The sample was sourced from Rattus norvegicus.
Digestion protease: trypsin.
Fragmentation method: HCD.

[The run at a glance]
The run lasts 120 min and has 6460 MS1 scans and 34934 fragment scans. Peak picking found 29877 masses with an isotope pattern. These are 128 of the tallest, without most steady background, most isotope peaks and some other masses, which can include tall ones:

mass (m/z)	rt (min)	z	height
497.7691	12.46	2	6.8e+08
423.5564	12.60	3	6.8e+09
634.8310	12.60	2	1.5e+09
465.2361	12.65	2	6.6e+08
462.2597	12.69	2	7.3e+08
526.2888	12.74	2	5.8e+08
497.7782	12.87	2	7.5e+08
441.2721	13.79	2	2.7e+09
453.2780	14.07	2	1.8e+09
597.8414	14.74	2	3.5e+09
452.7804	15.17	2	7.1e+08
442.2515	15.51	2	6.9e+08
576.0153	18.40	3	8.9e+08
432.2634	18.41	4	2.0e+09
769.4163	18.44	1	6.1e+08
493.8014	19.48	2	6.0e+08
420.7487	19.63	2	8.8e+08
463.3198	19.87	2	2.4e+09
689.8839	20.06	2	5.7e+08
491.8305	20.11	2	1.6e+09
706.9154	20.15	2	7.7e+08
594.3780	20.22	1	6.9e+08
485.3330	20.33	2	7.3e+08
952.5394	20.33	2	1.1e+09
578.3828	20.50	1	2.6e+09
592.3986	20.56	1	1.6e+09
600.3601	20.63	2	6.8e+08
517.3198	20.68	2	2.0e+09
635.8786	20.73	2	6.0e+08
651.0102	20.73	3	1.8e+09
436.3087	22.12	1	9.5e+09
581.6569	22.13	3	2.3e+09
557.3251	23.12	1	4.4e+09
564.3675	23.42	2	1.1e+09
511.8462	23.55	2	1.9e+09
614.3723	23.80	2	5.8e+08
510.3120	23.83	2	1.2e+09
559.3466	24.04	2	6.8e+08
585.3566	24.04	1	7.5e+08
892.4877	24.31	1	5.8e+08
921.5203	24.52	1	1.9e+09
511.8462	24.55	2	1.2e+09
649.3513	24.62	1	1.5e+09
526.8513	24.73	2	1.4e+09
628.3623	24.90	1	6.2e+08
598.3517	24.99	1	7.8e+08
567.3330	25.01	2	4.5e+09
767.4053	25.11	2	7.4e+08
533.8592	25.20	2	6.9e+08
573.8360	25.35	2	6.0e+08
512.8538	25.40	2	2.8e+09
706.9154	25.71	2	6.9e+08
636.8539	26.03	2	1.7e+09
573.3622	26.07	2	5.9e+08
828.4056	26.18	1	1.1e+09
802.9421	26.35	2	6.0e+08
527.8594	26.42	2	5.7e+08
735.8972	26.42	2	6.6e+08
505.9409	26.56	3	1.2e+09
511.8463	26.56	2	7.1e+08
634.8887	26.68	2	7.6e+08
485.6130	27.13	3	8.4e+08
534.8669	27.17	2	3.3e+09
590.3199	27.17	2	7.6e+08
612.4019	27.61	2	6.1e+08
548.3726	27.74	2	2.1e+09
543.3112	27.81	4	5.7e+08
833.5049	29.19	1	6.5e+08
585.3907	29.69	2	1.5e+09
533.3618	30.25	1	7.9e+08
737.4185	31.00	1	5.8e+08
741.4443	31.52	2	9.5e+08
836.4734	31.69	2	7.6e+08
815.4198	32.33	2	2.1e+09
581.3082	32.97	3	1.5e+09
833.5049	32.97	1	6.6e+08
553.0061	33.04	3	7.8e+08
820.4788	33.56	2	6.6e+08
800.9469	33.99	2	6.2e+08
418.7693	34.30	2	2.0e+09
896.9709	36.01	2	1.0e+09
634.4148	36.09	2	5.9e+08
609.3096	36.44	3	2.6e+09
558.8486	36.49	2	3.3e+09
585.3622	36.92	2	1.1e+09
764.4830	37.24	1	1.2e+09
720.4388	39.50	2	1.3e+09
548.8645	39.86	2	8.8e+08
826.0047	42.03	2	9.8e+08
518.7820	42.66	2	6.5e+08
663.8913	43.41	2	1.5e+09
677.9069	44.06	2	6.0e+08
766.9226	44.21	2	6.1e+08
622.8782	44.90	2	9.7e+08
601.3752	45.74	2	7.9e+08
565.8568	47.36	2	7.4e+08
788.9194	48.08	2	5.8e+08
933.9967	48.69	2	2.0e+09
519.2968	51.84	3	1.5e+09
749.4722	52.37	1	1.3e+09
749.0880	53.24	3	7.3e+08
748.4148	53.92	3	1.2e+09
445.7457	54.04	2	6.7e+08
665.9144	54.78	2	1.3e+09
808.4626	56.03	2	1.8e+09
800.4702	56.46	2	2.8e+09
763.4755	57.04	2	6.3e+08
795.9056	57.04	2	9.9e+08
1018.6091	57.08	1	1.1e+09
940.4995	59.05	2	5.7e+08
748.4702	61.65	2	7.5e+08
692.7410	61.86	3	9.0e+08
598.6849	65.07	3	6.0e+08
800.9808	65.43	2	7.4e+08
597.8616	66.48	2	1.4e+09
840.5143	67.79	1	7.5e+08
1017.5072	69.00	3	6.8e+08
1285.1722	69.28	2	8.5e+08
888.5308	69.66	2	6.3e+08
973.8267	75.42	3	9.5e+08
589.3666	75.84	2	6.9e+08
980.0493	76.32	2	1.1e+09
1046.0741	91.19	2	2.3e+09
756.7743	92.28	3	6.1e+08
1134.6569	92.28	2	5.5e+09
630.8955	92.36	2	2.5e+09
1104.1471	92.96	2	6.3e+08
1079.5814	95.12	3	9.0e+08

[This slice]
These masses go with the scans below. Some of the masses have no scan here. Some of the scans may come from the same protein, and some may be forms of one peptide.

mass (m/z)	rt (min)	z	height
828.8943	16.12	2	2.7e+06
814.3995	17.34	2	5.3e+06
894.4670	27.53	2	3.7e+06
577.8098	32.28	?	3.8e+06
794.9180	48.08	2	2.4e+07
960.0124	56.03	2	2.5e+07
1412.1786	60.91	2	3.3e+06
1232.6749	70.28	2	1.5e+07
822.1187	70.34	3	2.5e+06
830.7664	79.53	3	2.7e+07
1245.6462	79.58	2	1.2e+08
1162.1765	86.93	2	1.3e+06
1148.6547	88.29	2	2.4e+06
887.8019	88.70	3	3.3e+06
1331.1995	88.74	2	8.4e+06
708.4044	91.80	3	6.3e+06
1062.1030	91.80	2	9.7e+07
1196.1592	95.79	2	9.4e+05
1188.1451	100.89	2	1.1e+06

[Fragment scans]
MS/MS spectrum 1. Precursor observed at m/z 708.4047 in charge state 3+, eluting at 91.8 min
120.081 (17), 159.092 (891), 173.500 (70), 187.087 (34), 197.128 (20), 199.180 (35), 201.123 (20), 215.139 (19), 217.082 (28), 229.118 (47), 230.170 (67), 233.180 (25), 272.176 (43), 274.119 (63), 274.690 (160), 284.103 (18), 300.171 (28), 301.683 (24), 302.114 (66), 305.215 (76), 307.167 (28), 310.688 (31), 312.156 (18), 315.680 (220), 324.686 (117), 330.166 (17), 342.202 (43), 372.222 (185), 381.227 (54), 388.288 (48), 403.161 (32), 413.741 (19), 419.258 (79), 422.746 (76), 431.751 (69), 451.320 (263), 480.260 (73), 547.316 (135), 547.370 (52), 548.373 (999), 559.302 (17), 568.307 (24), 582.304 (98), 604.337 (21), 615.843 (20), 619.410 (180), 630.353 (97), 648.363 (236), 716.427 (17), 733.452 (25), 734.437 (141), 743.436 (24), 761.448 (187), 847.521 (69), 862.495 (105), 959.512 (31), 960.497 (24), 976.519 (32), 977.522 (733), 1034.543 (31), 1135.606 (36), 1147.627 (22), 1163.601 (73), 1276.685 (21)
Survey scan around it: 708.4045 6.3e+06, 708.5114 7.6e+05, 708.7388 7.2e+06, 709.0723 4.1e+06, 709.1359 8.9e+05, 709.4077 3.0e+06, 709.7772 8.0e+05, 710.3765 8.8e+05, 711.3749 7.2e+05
Matches: {"(tmtpro)-NQTLTDWLLDAPK(tmtpro)": "firm"}
Protein: Synaptojanin-1 (Synj1, Q62910)
Matched peaks: 159.092 Imm-W, 197.128 int(TL-H2O), 201.123 int(LD-CO), 215.139 int(TL), 217.082 int(TD), 229.118 int(LD), 272.176 int(WL-CO), 274.119 int(DW-CO), 274.690 y2^2, 300.171 int(WL), 302.114 int(DW), 305.215 intact tag, 312.156 int(LTD-H2O), 330.166 int(LTD), 342.202 int(LLD), 403.161 int(TDW), 419.258 b1, 451.320 y1, 547.316 b2, 548.373 y2, 619.410 y3, 630.353 b3-H2O, 648.363 b3, 716.427 y4-H2O, 733.452 a4, 734.437 y4, 743.436 b4-H2O, 761.448 b4, 847.521 y5, 862.495 b5, 959.512 b6-H2O, 960.497 b6-NH3, 977.522 b6, 1135.606 a7, 1163.601 b7, 1276.685 b8

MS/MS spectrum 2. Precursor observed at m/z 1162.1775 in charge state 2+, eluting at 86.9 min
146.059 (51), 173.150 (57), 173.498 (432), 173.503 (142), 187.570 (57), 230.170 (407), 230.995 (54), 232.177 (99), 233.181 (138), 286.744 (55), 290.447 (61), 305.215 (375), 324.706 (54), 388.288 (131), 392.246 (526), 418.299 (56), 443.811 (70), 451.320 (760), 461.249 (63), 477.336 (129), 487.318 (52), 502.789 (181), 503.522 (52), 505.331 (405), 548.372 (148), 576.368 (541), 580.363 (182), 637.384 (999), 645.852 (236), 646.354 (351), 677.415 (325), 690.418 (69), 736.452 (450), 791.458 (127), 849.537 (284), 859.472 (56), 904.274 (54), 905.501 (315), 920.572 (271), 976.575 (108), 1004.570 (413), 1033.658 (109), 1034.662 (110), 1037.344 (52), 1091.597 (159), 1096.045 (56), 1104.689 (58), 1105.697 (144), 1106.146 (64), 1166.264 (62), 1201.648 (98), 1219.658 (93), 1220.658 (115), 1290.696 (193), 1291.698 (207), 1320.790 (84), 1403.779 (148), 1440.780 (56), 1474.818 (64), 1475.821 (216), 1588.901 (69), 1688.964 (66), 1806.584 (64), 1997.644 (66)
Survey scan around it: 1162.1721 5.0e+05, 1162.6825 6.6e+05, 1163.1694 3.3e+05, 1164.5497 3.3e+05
Matches: {"(tmtpro)-SLATGGNVSQALALVGEK(tmtpro)": "firm"}
Protein: VPS8 subunit of CORVET complex (Vps8, A0A8I5XWN5)
Matched peaks: 305.215 intact tag, 392.246 b1, 451.320 y1, 477.336 a2, 487.318 b2-H2O, 505.331 b2, 548.372 a3, 576.368 b3, 580.363 y2, 637.384 y3, 677.415 b4, 736.452 y4, 791.458 b6, 849.537 y5, 905.501 b7, 920.572 y6, 976.575 a8, 1004.570 b8, 1033.658 y7, 1034.662 y7 isotope, 1091.597 b9, 1104.689 y8, 1201.648 b10-H2O, 1219.658 b10, 1220.658 b10 isotope, 1290.696 b11, 1291.698 b11 isotope, 1403.779 b12, 1474.818 b13

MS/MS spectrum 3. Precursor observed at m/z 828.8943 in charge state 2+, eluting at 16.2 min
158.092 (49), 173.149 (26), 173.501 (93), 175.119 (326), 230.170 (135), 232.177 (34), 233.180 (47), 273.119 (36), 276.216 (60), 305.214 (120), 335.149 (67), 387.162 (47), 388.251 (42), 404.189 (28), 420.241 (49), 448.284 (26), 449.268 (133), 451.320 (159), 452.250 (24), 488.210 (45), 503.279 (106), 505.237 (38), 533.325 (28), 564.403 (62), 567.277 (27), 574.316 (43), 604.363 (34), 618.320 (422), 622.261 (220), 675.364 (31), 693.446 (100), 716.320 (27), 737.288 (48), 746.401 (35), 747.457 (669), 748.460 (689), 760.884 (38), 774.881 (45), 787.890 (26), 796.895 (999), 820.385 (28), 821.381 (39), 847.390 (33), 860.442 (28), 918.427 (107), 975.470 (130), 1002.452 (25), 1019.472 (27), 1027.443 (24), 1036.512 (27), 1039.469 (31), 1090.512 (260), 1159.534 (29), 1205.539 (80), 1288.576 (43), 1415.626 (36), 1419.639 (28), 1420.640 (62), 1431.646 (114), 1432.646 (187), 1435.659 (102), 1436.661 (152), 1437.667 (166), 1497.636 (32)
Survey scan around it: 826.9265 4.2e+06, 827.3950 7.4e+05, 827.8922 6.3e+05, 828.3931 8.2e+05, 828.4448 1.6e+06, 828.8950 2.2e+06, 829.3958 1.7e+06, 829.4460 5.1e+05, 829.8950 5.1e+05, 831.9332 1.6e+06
Matches: {"(tmtpro)-M(ox)DATANDITNDR": "firm"}
Protein: Protein disulfide-isomerase A4 (Pdia4, P38659)
Matched peaks: 158.092 y1-NH3, 175.119 y1, 273.119 y2-NH3, 305.214 intact tag, 387.162 y3-NH3, 404.189 y3, 452.250 b1, 488.210 y4-NH3, 503.279 b2-CH4SO, 505.237 y4, 567.277 b2, 574.316 b3-CH4SO, 618.320 y5, 675.364 b4-CH4SO, 716.320 y6-NH3, 746.401 b5-CH4SO, 796.895 parent-CH4SO^2, 820.385 parent-NH3^2, 847.390 y7, 860.442 b6-CH4SO, 918.427 y8, 975.470 b7-CH4SO, 1002.452 y9-NH3, 1019.472 y9, 1039.469 b7, 1090.512 y10, 1205.539 y11

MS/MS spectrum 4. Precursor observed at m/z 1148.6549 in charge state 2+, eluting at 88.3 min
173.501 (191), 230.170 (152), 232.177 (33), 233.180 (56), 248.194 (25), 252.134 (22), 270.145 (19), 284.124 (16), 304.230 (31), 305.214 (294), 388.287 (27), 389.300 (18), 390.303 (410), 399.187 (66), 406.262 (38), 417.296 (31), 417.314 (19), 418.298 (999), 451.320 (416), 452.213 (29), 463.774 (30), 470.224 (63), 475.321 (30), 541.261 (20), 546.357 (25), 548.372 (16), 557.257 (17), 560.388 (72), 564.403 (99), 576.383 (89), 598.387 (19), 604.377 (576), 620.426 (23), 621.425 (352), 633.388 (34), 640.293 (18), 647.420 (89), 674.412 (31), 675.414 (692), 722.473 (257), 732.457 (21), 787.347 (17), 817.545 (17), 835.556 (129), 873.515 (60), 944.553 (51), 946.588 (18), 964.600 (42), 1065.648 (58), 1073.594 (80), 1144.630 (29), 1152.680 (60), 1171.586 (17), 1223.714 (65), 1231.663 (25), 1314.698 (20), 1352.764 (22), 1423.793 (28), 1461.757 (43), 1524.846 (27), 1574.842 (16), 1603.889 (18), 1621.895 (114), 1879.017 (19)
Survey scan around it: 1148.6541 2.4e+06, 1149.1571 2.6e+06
Matches: {"(tmtpro)-IWAPTAEASTELTGLK(tmtpro)": "firm"}
Protein: DDB1- and CUL4-associated factor 8 (Dcaf8, Q5U2M6)
Matched peaks: 252.134 int(APT-H2O), 270.145 int(APT), 305.214 intact tag, 390.303 a1, 399.187 int(PTAE), 418.298 b1, 451.320 y1, 470.224 int(PTAEA), 557.257 int(PTAEAS), 564.403 y2, 576.383 a2, 604.377 b2, 621.425 y3, 647.420 a3, 675.414 b3, 722.473 y4, 817.545 y5-H2O, 835.556 y5, 873.515 b5, 944.553 b6, 946.588 y6-H2O, 964.600 y6, 1065.648 y7, 1073.594 b7, 1144.630 b8, 1152.680 y8, 1223.714 y9, 1231.663 b9, 1314.698 b10-H2O, 1352.764 y10, 1423.793 y11, 1461.757 b11, 1524.846 y12, 1574.842 b12, 1603.889 y13-H2O, 1621.895 y13, 1879.017 y15

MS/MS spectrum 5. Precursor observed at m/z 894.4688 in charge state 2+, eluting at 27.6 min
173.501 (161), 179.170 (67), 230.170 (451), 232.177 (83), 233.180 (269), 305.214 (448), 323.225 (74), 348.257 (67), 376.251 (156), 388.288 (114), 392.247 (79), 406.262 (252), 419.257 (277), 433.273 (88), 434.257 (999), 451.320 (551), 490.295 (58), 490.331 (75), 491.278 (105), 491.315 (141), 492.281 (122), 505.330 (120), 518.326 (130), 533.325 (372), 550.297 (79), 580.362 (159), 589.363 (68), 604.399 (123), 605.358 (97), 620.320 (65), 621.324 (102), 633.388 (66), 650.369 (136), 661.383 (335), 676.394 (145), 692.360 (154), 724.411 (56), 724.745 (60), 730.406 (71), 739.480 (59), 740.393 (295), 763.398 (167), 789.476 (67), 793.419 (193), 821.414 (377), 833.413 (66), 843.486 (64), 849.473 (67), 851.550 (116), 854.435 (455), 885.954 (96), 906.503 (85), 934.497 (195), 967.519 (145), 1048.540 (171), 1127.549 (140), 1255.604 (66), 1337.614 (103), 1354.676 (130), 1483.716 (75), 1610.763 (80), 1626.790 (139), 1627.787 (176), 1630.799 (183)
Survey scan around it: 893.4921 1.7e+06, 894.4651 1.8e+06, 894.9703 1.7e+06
Matches: {"(tmtpro)-EVQC(cam)INC(cam)EK(tmtpro)": "firm"}
Protein: RING finger and CHY zinc finger domain-containing protein 1 (Rchy1, A6KKB6)
Matched peaks: 305.214 intact tag, 406.262 a1, 434.257 b1, 451.320 y1, 505.330 a2, 533.325 b2, 580.362 y2, 633.388 a3, 661.383 b3, 740.393 y3, 793.419 a4, 821.414 b4, 854.435 y4, 885.954 parent-NH3^2, 906.503 a5, 934.497 b5, 967.519 y5, 1048.540 b6, 1127.549 y6, 1255.604 y7, 1337.614 b8, 1354.676 y8

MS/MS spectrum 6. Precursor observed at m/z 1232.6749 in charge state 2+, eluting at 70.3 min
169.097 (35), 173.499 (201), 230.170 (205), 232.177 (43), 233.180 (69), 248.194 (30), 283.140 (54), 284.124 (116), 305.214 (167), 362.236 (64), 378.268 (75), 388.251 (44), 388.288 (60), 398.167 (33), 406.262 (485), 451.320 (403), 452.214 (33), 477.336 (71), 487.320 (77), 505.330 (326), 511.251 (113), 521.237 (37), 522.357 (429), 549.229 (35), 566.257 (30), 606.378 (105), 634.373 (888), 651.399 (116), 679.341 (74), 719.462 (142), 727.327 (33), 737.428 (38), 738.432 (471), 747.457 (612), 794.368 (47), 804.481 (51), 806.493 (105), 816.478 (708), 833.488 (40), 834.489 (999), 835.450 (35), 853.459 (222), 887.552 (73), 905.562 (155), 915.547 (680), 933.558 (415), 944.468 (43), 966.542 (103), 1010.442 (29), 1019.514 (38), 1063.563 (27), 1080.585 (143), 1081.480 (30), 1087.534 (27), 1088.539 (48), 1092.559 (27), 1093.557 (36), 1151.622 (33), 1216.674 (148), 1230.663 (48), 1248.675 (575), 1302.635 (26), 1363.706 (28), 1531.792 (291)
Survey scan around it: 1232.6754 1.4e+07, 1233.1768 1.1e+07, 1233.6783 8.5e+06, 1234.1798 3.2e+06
Matches: {"(tmtpro)-TVELSVPADPANLDSEAK(tmtpro)": "firm"}
Protein: Acetyl-CoA carboxylase 1 (Acaca, P11497)
Matched peaks: 169.097 int(PA), 283.140 int(PAN), 284.124 int(PAD), 305.214 intact tag, 378.268 a1, 398.167 int(DPAN), 406.262 b1, 451.320 y1, 452.214 int(PADPA), 477.336 a2, 487.320 b2-H2O, 505.330 b2, 511.251 int(PANLD), 522.357 y2, 566.257 int(PADPAN), 606.378 a3, 634.373 b3, 651.399 y3, 719.462 a4, 738.432 y4, 747.457 b4, 806.493 a5, 816.478 b5-H2O, 834.489 b5, 835.450 y5-H2O, 853.459 y5, 905.562 a6, 915.547 b6-H2O, 933.558 b6, 966.542 y6, 1063.563 y7-NH3, 1080.585 y7, 1151.622 y8, 1216.674 b9, 1230.663 y9-H2O, 1248.675 y9, 1363.706 y10, 1531.792 y12

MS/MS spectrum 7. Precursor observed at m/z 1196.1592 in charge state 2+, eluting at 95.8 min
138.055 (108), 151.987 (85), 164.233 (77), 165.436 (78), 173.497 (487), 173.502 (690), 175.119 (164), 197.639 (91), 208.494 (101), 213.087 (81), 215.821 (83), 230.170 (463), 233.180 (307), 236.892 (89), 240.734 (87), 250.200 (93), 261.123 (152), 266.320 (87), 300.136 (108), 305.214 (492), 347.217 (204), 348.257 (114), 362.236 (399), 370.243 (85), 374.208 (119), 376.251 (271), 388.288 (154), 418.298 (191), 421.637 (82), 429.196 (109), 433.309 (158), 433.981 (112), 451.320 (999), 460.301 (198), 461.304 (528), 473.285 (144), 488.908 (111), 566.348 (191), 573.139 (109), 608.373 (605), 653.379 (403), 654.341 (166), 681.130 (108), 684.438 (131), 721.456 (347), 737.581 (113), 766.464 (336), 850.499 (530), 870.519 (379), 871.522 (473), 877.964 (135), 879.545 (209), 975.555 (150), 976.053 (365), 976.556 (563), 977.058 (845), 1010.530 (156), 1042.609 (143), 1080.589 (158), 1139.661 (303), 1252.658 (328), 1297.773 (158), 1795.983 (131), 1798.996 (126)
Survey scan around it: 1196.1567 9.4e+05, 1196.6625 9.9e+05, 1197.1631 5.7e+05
Matches: {"(tmtpro)-GVFLEC(cam)LEPYILSDK(tmtpro)": "firm"}
Protein: VPS8 subunit of CORVET complex (Vps8, A0A8I5XWN5)
Matched peaks: 305.214 intact tag, 362.236 b1, 374.208 int(PYI), 433.309 a2, 451.320 y1, 461.304 b2, 566.348 y2, 608.373 b3, 653.379 y3, 721.456 b4, 766.464 y4, 850.499 b5, 879.545 y5, 1010.530 b6, 1042.609 y6, 1139.661 y7, 1252.658 b8

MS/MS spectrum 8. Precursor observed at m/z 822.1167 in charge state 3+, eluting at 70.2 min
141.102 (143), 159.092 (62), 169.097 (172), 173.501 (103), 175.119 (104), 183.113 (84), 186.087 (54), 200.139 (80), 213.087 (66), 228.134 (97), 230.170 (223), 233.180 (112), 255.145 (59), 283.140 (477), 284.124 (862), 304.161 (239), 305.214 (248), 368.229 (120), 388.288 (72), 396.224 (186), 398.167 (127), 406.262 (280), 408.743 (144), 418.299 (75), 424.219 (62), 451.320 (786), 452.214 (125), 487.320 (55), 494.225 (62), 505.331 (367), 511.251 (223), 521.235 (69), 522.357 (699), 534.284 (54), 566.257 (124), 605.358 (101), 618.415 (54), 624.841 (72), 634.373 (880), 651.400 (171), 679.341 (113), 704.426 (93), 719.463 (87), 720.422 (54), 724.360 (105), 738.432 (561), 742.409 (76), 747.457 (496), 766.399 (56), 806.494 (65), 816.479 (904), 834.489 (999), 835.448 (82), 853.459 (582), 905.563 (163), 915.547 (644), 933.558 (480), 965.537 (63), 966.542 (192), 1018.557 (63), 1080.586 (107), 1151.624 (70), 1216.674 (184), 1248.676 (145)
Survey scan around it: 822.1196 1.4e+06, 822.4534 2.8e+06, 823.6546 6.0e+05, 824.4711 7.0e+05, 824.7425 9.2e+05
The same neutral mass as scan 6, in a different charge state and at about the same time. The peaks in common include scan 6's y2, y3, y4, y5, y6, y7, y8 and y9.
Matches: {"(tmtpro)-TVELSVPADPANLDSEAK(tmtpro)": "firm"}
Protein: Acetyl-CoA carboxylase 1 (Acaca, P11497)
Matched peaks: 141.102 int(PA-CO), 169.097 int(PA), 186.087 int(AN), 200.139 int(NL-CO), 213.087 int(DP), 228.134 int(NL), 283.140 int(PAN), 284.124 int(PAD), 305.214 intact tag, 396.224 int(PANL), 398.167 int(DPAN), 406.262 b1, 451.320 y1, 452.214 int(PADPA), 487.320 b2-H2O, 505.331 b2, 511.251 int(PANLD), 522.357 y2, 566.257 int(PADPAN), 624.841 y9^2, 634.373 b3, 651.400 y3, 719.463 a4, 720.422 y4-H2O, 738.432 y4, 747.457 b4, 766.399 y12^2, 806.494 a5, 816.479 b5-H2O, 834.489 b5, 835.448 y5-H2O, 853.459 y5, 905.563 a6, 915.547 b6-H2O, 933.558 b6, 966.542 y6, 1080.586 y7, 1151.624 y8, 1216.674 b9, 1248.676 y9
Apparently also in the isolation window: (tmtpro)-TQAVFNHTEDYILLPDER, 3+, precursor 822.42. Ions: 175.119 y1, 304.161 y2, 605.358 b3, 704.426 b4, 742.409 y6, 965.537 b6, 1018.557 y8

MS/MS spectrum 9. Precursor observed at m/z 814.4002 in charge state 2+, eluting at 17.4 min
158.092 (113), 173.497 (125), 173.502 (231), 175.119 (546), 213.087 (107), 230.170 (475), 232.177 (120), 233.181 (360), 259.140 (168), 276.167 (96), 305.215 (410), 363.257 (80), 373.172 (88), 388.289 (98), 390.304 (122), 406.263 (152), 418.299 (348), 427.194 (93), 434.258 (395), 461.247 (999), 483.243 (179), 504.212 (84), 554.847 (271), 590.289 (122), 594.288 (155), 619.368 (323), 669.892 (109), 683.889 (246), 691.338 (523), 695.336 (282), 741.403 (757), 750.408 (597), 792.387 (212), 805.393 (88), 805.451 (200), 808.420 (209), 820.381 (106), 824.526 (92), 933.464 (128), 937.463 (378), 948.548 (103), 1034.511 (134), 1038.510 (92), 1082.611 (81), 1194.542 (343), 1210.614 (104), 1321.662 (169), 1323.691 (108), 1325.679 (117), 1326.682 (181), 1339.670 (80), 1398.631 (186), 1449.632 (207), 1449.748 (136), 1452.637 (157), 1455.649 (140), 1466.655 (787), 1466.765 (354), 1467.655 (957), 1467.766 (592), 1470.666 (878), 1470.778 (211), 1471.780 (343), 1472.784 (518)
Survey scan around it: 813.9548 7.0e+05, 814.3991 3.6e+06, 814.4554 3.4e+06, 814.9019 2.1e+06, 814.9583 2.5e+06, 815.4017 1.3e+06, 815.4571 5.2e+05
Matches: {"(tmtpro)-EC(cam)TLETEGQTR": "firm"}
Protein: VPS8 subunit of CORVET complex (Vps8, A0A8I5XWN5)
Matched peaks: 158.092 y1-NH3, 175.119 y1, 259.140 y2-NH3, 276.167 y2, 305.215 intact tag, 406.263 a1, 434.258 b1, 461.247 y4, 504.212 int(C(cam)TLE), 590.289 y5, 594.288 b2, 691.338 y6, 695.336 b3, 805.393 parent-H2O^2, 808.420 b4, 820.381 y7, 933.464 y8, 937.463 b5, 1034.511 y9, 1038.510 b6, 1194.542 y10

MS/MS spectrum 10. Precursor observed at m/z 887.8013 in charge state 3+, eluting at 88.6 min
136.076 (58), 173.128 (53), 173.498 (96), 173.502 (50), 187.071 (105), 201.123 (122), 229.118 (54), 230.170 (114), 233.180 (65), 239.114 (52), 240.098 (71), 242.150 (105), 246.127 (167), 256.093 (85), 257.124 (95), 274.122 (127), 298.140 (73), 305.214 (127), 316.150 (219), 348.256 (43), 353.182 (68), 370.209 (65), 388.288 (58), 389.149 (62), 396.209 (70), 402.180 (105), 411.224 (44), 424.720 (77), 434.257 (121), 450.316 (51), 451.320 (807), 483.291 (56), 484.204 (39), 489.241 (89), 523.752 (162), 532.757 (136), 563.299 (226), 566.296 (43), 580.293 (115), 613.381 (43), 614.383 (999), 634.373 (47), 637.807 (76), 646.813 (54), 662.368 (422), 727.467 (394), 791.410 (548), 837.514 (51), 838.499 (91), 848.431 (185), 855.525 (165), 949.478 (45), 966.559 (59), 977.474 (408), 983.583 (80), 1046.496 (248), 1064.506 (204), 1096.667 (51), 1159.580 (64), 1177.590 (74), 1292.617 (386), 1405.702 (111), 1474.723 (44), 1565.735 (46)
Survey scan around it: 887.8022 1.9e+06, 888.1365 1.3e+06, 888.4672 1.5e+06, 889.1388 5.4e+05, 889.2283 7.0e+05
Matches: {"(tmtpro)-EEVEGESLDLC(cam)LQQLYK(tmtpro)": "firm"}
Protein: Protein phosphatase 1E (Ppm1e, Q80Z30)
Matched peaks: 136.076 Imm-Y, 173.128 int(SL-CO), 187.071 int(EG), 201.123 int(SL), 229.118 int(EV), 242.150 int(LQ), 246.127 int(LC(cam)-CO), 257.124 int(QQ), 274.122 int(LC(cam)), 298.140 int(SLD-H2O), 305.214 intact tag, 316.150 int(SLD), 370.209 int(LQQ), 389.149 int(DLC(cam)), 402.180 int(C(cam)LQ), 434.257 b1, 451.320 y1, 483.291 int(LQQL), 563.299 b2, 614.383 y2, 634.373 a3, 662.368 b3, 727.467 y3, 791.410 b4, 837.514 y4-H2O, 838.499 y4-NH3, 848.431 b5, 855.525 y4, 949.478 a6, 966.559 y5-NH3, 977.474 b6, 983.583 y5, 1046.496 b7-H2O, 1064.506 b7, 1096.667 y6, 1159.580 b8-H2O, 1177.590 b8, 1292.617 b9, 1405.702 b10, 1565.735 b11

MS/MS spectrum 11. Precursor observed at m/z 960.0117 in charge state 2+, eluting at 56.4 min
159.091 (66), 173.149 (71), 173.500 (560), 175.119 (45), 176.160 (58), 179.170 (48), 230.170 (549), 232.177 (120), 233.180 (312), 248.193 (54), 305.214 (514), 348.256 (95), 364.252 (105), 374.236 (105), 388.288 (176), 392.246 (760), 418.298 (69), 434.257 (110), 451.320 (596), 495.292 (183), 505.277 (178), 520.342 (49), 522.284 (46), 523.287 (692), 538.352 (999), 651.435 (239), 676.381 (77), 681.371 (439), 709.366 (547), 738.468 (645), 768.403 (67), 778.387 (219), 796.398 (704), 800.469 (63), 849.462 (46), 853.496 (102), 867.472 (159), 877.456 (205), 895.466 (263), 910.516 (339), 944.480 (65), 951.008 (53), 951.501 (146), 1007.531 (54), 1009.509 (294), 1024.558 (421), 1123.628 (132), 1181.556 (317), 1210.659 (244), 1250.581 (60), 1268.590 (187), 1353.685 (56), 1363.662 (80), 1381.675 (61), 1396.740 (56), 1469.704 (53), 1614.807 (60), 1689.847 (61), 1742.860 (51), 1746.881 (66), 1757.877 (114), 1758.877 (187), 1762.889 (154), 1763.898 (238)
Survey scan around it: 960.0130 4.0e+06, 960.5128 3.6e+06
Matches: {"(tmtpro)-SMWSVNGDSISK(tmtpro)": "firm"}
Protein: Synaptojanin-1 (Synj1, Q62910)
Matched peaks: 159.091 Imm-W, 305.214 intact tag, 364.252 a1, 392.246 b1, 451.320 y1, 495.292 a2, 505.277 b2-H2O, 520.342 y2-H2O, 523.287 b2, 538.352 y2, 651.435 y3, 681.371 a3, 709.366 b3, 738.468 y4, 768.403 a4, 778.387 b4-H2O, 796.398 b4, 853.496 y5, 867.472 a5, 877.456 b5-H2O, 895.466 b5, 910.516 y6, 951.008 parent-H2O^2, 951.501 parent-NH3^2, 1007.531 y7-NH3, 1009.509 b6, 1024.558 y7, 1123.628 y8, 1181.556 b8, 1210.659 y9, 1250.581 b9-H2O, 1268.590 b9, 1353.685 a10, 1363.662 b10-H2O, 1381.675 b10, 1396.740 y10

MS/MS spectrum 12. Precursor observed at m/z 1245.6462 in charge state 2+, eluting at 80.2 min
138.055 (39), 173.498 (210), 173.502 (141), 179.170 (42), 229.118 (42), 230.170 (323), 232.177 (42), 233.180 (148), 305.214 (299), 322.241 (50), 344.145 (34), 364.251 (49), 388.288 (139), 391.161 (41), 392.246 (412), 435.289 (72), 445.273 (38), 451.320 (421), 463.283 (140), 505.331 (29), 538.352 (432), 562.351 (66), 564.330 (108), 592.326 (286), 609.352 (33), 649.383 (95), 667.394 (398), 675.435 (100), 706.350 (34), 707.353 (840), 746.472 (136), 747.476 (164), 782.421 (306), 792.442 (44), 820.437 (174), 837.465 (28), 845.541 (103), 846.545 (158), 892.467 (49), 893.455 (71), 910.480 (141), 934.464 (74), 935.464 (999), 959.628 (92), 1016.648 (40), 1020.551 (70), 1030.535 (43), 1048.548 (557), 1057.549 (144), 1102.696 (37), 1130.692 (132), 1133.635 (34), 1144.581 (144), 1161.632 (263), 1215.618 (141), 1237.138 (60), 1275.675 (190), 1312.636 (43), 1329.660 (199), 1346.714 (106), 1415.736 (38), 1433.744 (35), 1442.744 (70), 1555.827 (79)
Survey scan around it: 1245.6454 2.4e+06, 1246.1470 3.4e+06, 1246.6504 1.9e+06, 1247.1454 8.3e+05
Matches: {"(tmtpro)-SAEDLDLLNASFQDESK(tmtpro)": "firm"}
Protein: Synaptojanin-1 (Synj1, Q62910)
Matched peaks: 229.118 int(DL), 305.214 intact tag, 344.145 int(DLD), 364.251 a1, 391.161 int(FQD), 392.246 b1, 435.289 a2, 445.273 b2-H2O, 451.320 y1, 463.283 b2, 538.352 y2, 564.330 a3, 592.326 b3, 649.383 y3-H2O, 667.394 y3, 707.353 b4, 782.421 y4, 792.442 a5, 820.437 b5, 892.467 y13^2, 893.455 y5-NH3, 910.480 y5, 935.464 b6, 1020.551 a7, 1030.535 b7-H2O, 1048.548 b7, 1057.549 y6, 1133.635 a8, 1144.581 y7, 1161.632 b8, 1215.618 y8, 1237.138 parent-NH3^2, 1275.675 b9, 1312.636 y9-NH3, 1329.660 y9, 1346.714 b10, 1415.736 b11-H2O, 1433.744 b11, 1442.744 y10, 1555.827 y11

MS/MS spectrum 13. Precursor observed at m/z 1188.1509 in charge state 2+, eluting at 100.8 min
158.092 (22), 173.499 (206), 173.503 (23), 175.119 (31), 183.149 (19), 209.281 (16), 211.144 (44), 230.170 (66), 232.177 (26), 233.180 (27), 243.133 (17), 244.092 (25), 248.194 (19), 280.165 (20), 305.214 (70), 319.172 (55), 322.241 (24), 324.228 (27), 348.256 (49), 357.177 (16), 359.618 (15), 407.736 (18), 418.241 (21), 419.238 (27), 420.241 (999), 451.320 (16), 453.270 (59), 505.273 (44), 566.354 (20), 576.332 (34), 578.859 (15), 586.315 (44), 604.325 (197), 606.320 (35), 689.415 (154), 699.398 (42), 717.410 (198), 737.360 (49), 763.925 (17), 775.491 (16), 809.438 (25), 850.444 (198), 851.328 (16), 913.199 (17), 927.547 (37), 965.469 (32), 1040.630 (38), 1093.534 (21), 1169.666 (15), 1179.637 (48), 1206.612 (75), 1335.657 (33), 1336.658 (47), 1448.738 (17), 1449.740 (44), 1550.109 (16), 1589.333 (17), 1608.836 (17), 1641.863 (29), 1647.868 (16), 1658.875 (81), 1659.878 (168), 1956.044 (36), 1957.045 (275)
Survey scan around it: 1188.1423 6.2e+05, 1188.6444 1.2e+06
Matches: {"(tmtpro)-DPSLPLLELQDIMTSVSGR": "good"}
Protein: Acetyl-CoA carboxylase 1 (Acaca, P11497)
Matched peaks: 158.092 y1-NH3, 175.119 y1, 183.149 int(LP-CO), 211.144 int(LP), 243.133 int(LE), 244.092 int(QD), 305.214 intact tag, 319.172 y3, 324.228 int(LPL), 357.177 int(LQD), 418.241 y4, 420.241 b1, 453.270 int(PLLE), 505.273 y5, 566.354 int(PLLEL), 576.332 a3, 586.315 b3-H2O, 604.325 b3, 606.320 y6, 689.415 a4, 699.398 b4-H2O, 717.410 b4, 737.360 y7, 850.444 y8, 927.547 b6, 965.469 y9, 1040.630 b7, 1093.534 y10, 1169.666 b8, 1179.637 parent-NH3^2, 1206.612 y11, 1335.657 y12, 1336.658 y12 isotope, 1448.738 y13, 1641.863 y15-NH3, 1658.875 y15, 1956.044 y18

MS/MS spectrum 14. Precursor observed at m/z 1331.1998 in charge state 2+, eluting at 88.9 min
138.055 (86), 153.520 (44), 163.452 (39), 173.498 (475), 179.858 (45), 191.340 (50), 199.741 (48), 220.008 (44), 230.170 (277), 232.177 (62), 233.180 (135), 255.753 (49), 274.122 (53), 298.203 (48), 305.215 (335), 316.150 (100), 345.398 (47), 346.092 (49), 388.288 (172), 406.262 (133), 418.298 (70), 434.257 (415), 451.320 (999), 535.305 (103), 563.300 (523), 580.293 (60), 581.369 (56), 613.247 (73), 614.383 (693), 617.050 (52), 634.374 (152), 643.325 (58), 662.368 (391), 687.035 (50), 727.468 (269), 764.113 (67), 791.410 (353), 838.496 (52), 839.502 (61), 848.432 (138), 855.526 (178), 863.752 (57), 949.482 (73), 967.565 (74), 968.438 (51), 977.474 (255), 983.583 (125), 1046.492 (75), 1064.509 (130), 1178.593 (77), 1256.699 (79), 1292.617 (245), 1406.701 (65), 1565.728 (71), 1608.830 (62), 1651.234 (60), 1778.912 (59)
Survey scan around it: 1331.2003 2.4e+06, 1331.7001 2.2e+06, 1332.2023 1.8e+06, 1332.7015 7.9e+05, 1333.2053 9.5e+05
Same neutral mass as scan 10, at another charge and at about the same time. Shared peaks include scan 10's b7, b9, b11, y1, y2, y3, y4 and y5.
Matches: {"(tmtpro)-EEVEGESLDLC(cam)LQQLYK(tmtpro)": "firm"}
Protein: Protein phosphatase 1E (Ppm1e, Q80Z30)
Matched peaks: 274.122 int(LC(cam)), 305.215 intact tag, 316.150 int(SLD), 406.262 a1, 434.257 b1, 451.320 y1, 535.305 a2, 563.300 b2, 614.383 y2, 634.374 a3, 662.368 b3, 727.468 y3, 791.410 b4, 838.496 y4-NH3, 848.432 b5, 855.526 y4, 949.482 a6, 977.474 b6, 983.583 y5, 1046.492 b7-H2O, 1064.509 b7, 1256.699 y7, 1292.617 b9, 1565.728 b11

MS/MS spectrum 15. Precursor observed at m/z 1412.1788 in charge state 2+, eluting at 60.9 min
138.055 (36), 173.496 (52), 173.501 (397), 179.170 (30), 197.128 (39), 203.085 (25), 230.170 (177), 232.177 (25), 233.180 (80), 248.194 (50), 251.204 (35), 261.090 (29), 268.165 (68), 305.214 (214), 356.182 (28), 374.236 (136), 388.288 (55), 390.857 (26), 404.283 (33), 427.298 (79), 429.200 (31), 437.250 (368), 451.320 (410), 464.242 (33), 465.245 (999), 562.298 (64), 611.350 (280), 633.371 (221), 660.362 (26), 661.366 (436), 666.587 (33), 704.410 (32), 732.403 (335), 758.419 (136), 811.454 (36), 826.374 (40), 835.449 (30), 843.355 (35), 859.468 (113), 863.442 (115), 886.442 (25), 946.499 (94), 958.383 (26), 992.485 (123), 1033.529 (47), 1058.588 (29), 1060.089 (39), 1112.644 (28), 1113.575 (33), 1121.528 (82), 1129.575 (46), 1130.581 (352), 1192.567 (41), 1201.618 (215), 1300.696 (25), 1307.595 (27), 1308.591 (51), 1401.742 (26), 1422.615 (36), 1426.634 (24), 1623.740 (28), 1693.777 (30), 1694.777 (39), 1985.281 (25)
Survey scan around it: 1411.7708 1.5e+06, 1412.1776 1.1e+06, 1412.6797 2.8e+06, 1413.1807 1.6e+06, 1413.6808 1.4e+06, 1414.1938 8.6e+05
Matches: {"(tmtpro)-C(cam)PVAMEEADDTVAPSSTFC(cam)K(tmtpro)": "firm"}
Protein: Beta-arrestin-1 (Arrb1, P29066)
Matched peaks: 197.128 int(PV), 203.085 int(AM), 261.090 int(ME), 268.165 int(PVA), 305.214 intact tag, 437.250 a1, 451.320 y1, 465.245 b1, 562.298 b2, 611.350 y2, 633.371 a3, 661.366 b3, 704.410 a4, 732.403 b4, 758.419 y3, 835.449 a5, 859.468 y4, 863.442 b5, 946.499 y5, 992.485 b6, 1033.529 y6, 1121.528 b7, 1130.581 y7, 1192.567 b8, 1201.618 y8, 1300.696 y9, 1307.595 b9, 1401.742 y10, 1422.615 b10, 1693.777 b13, 1694.777 b13 isotope

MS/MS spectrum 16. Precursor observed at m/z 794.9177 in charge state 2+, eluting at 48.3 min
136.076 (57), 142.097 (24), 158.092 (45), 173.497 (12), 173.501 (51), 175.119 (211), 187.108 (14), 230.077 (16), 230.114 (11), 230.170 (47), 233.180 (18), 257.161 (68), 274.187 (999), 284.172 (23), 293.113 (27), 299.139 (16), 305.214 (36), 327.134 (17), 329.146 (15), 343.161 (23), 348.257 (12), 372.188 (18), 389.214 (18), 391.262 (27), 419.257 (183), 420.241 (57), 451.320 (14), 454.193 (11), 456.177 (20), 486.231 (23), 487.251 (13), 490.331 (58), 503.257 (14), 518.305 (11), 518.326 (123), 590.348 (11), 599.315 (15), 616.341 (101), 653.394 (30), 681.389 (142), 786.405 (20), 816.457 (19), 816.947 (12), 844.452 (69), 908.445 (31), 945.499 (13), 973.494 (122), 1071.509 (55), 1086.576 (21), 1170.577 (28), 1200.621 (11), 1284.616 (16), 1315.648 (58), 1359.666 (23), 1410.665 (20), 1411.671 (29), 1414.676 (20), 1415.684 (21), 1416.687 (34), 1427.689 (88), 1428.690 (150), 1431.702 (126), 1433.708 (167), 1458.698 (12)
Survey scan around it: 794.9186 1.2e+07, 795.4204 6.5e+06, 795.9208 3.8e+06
Matches: {"(tmtpro)-NVYYELNDVR": "firm"}
Protein: Enhancer trap locus 4 (Etl4, A0A8I6GEH8)
Matched peaks: 136.076 Imm-Y, 158.092 y1-NH3, 175.119 y1, 230.077 int(ND), 257.161 y2-NH3, 274.187 y2, 293.113 int(YE), 299.139 int(YY-CO), 305.214 intact tag, 327.134 int(YY), 329.146 int(NDV), 343.161 int(LND), 372.188 y3-NH3, 389.214 y3, 391.262 a1, 419.257 b1, 456.177 int(YYE), 486.231 y4-NH3, 490.331 a2, 503.257 y4, 518.326 b2, 599.315 y5-NH3, 616.341 y5, 653.394 a3, 681.389 b3, 786.405 parent-NH3^2, 816.457 a4, 844.452 b4, 908.445 y7, 945.499 a5, 973.494 b5, 1071.509 y8, 1086.576 b6, 1170.577 y9, 1200.621 b7, 1315.648 b8

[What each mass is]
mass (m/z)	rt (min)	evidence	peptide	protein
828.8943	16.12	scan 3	(tmtpro)-M(ox)DATANDITNDR	Pdia4
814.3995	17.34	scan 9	(tmtpro)-EC(cam)TLETEGQTR	Vps8
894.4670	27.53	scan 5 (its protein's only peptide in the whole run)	(tmtpro)-EVQC(cam)INC(cam)EK(tmtpro)	Rchy1 (rests on one peptide)
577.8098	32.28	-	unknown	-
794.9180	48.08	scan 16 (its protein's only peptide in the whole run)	(tmtpro)-NVYYELNDVR	Etl4 (rests on one peptide)
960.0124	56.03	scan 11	(tmtpro)-SMWSVNGDSISK(tmtpro)	Synj1
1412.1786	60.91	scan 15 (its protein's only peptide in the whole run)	(tmtpro)-C(cam)PVAMEEADDTVAPSSTFC(cam)K(tmtpro)	Arrb1 (rests on one peptide)
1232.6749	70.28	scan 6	(tmtpro)-TVELSVPADPANLDSEAK(tmtpro)	Acaca
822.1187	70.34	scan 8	(tmtpro)-TVELSVPADPANLDSEAK(tmtpro)	Acaca
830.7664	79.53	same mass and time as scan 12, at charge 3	(tmtpro)-SAEDLDLLNASFQDESK(tmtpro)	Synj1
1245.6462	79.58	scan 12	(tmtpro)-SAEDLDLLNASFQDESK(tmtpro)	Synj1
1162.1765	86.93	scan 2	(tmtpro)-SLATGGNVSQALALVGEK(tmtpro)	Vps8
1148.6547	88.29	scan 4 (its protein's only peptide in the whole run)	(tmtpro)-IWAPTAEASTELTGLK(tmtpro)	Dcaf8 (rests on one peptide)
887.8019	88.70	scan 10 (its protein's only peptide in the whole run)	(tmtpro)-EEVEGESLDLC(cam)LQQLYK(tmtpro)	Ppm1e (rests on one peptide)
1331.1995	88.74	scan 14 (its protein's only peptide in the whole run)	(tmtpro)-EEVEGESLDLC(cam)LQQLYK(tmtpro)	Ppm1e (rests on one peptide)
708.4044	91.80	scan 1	(tmtpro)-NQTLTDWLLDAPK(tmtpro)	Synj1
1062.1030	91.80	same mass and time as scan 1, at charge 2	(tmtpro)-NQTLTDWLLDAPK(tmtpro)	Synj1
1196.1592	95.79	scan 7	(tmtpro)-GVFLEC(cam)LEPYILSDK(tmtpro)	Vps8
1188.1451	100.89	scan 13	(tmtpro)-DPSLPLLELQDIMTSVSGR	Acaca

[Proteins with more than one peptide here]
- Scans 1, 11 and 12: 3 peptides of Synaptojanin-1 (Synj1, Q62910). These scans cover residues 427-438, 555-567 and 820-836 of its 1574 residues.
- Scans 2, 7 and 9: 3 peptides of VPS8 subunit of CORVET complex (Vps8, A0A8I5XWN5). These scans cover residues 452-469, 611-625 and 1293-1303 of its 1431 residues.
- Scans 6, 8 and 13: 2 peptides of Acetyl-CoA carboxylase 1 (Acaca, P11497). These scans cover residues 890-908 and 1991-2008 of its 2345 residues.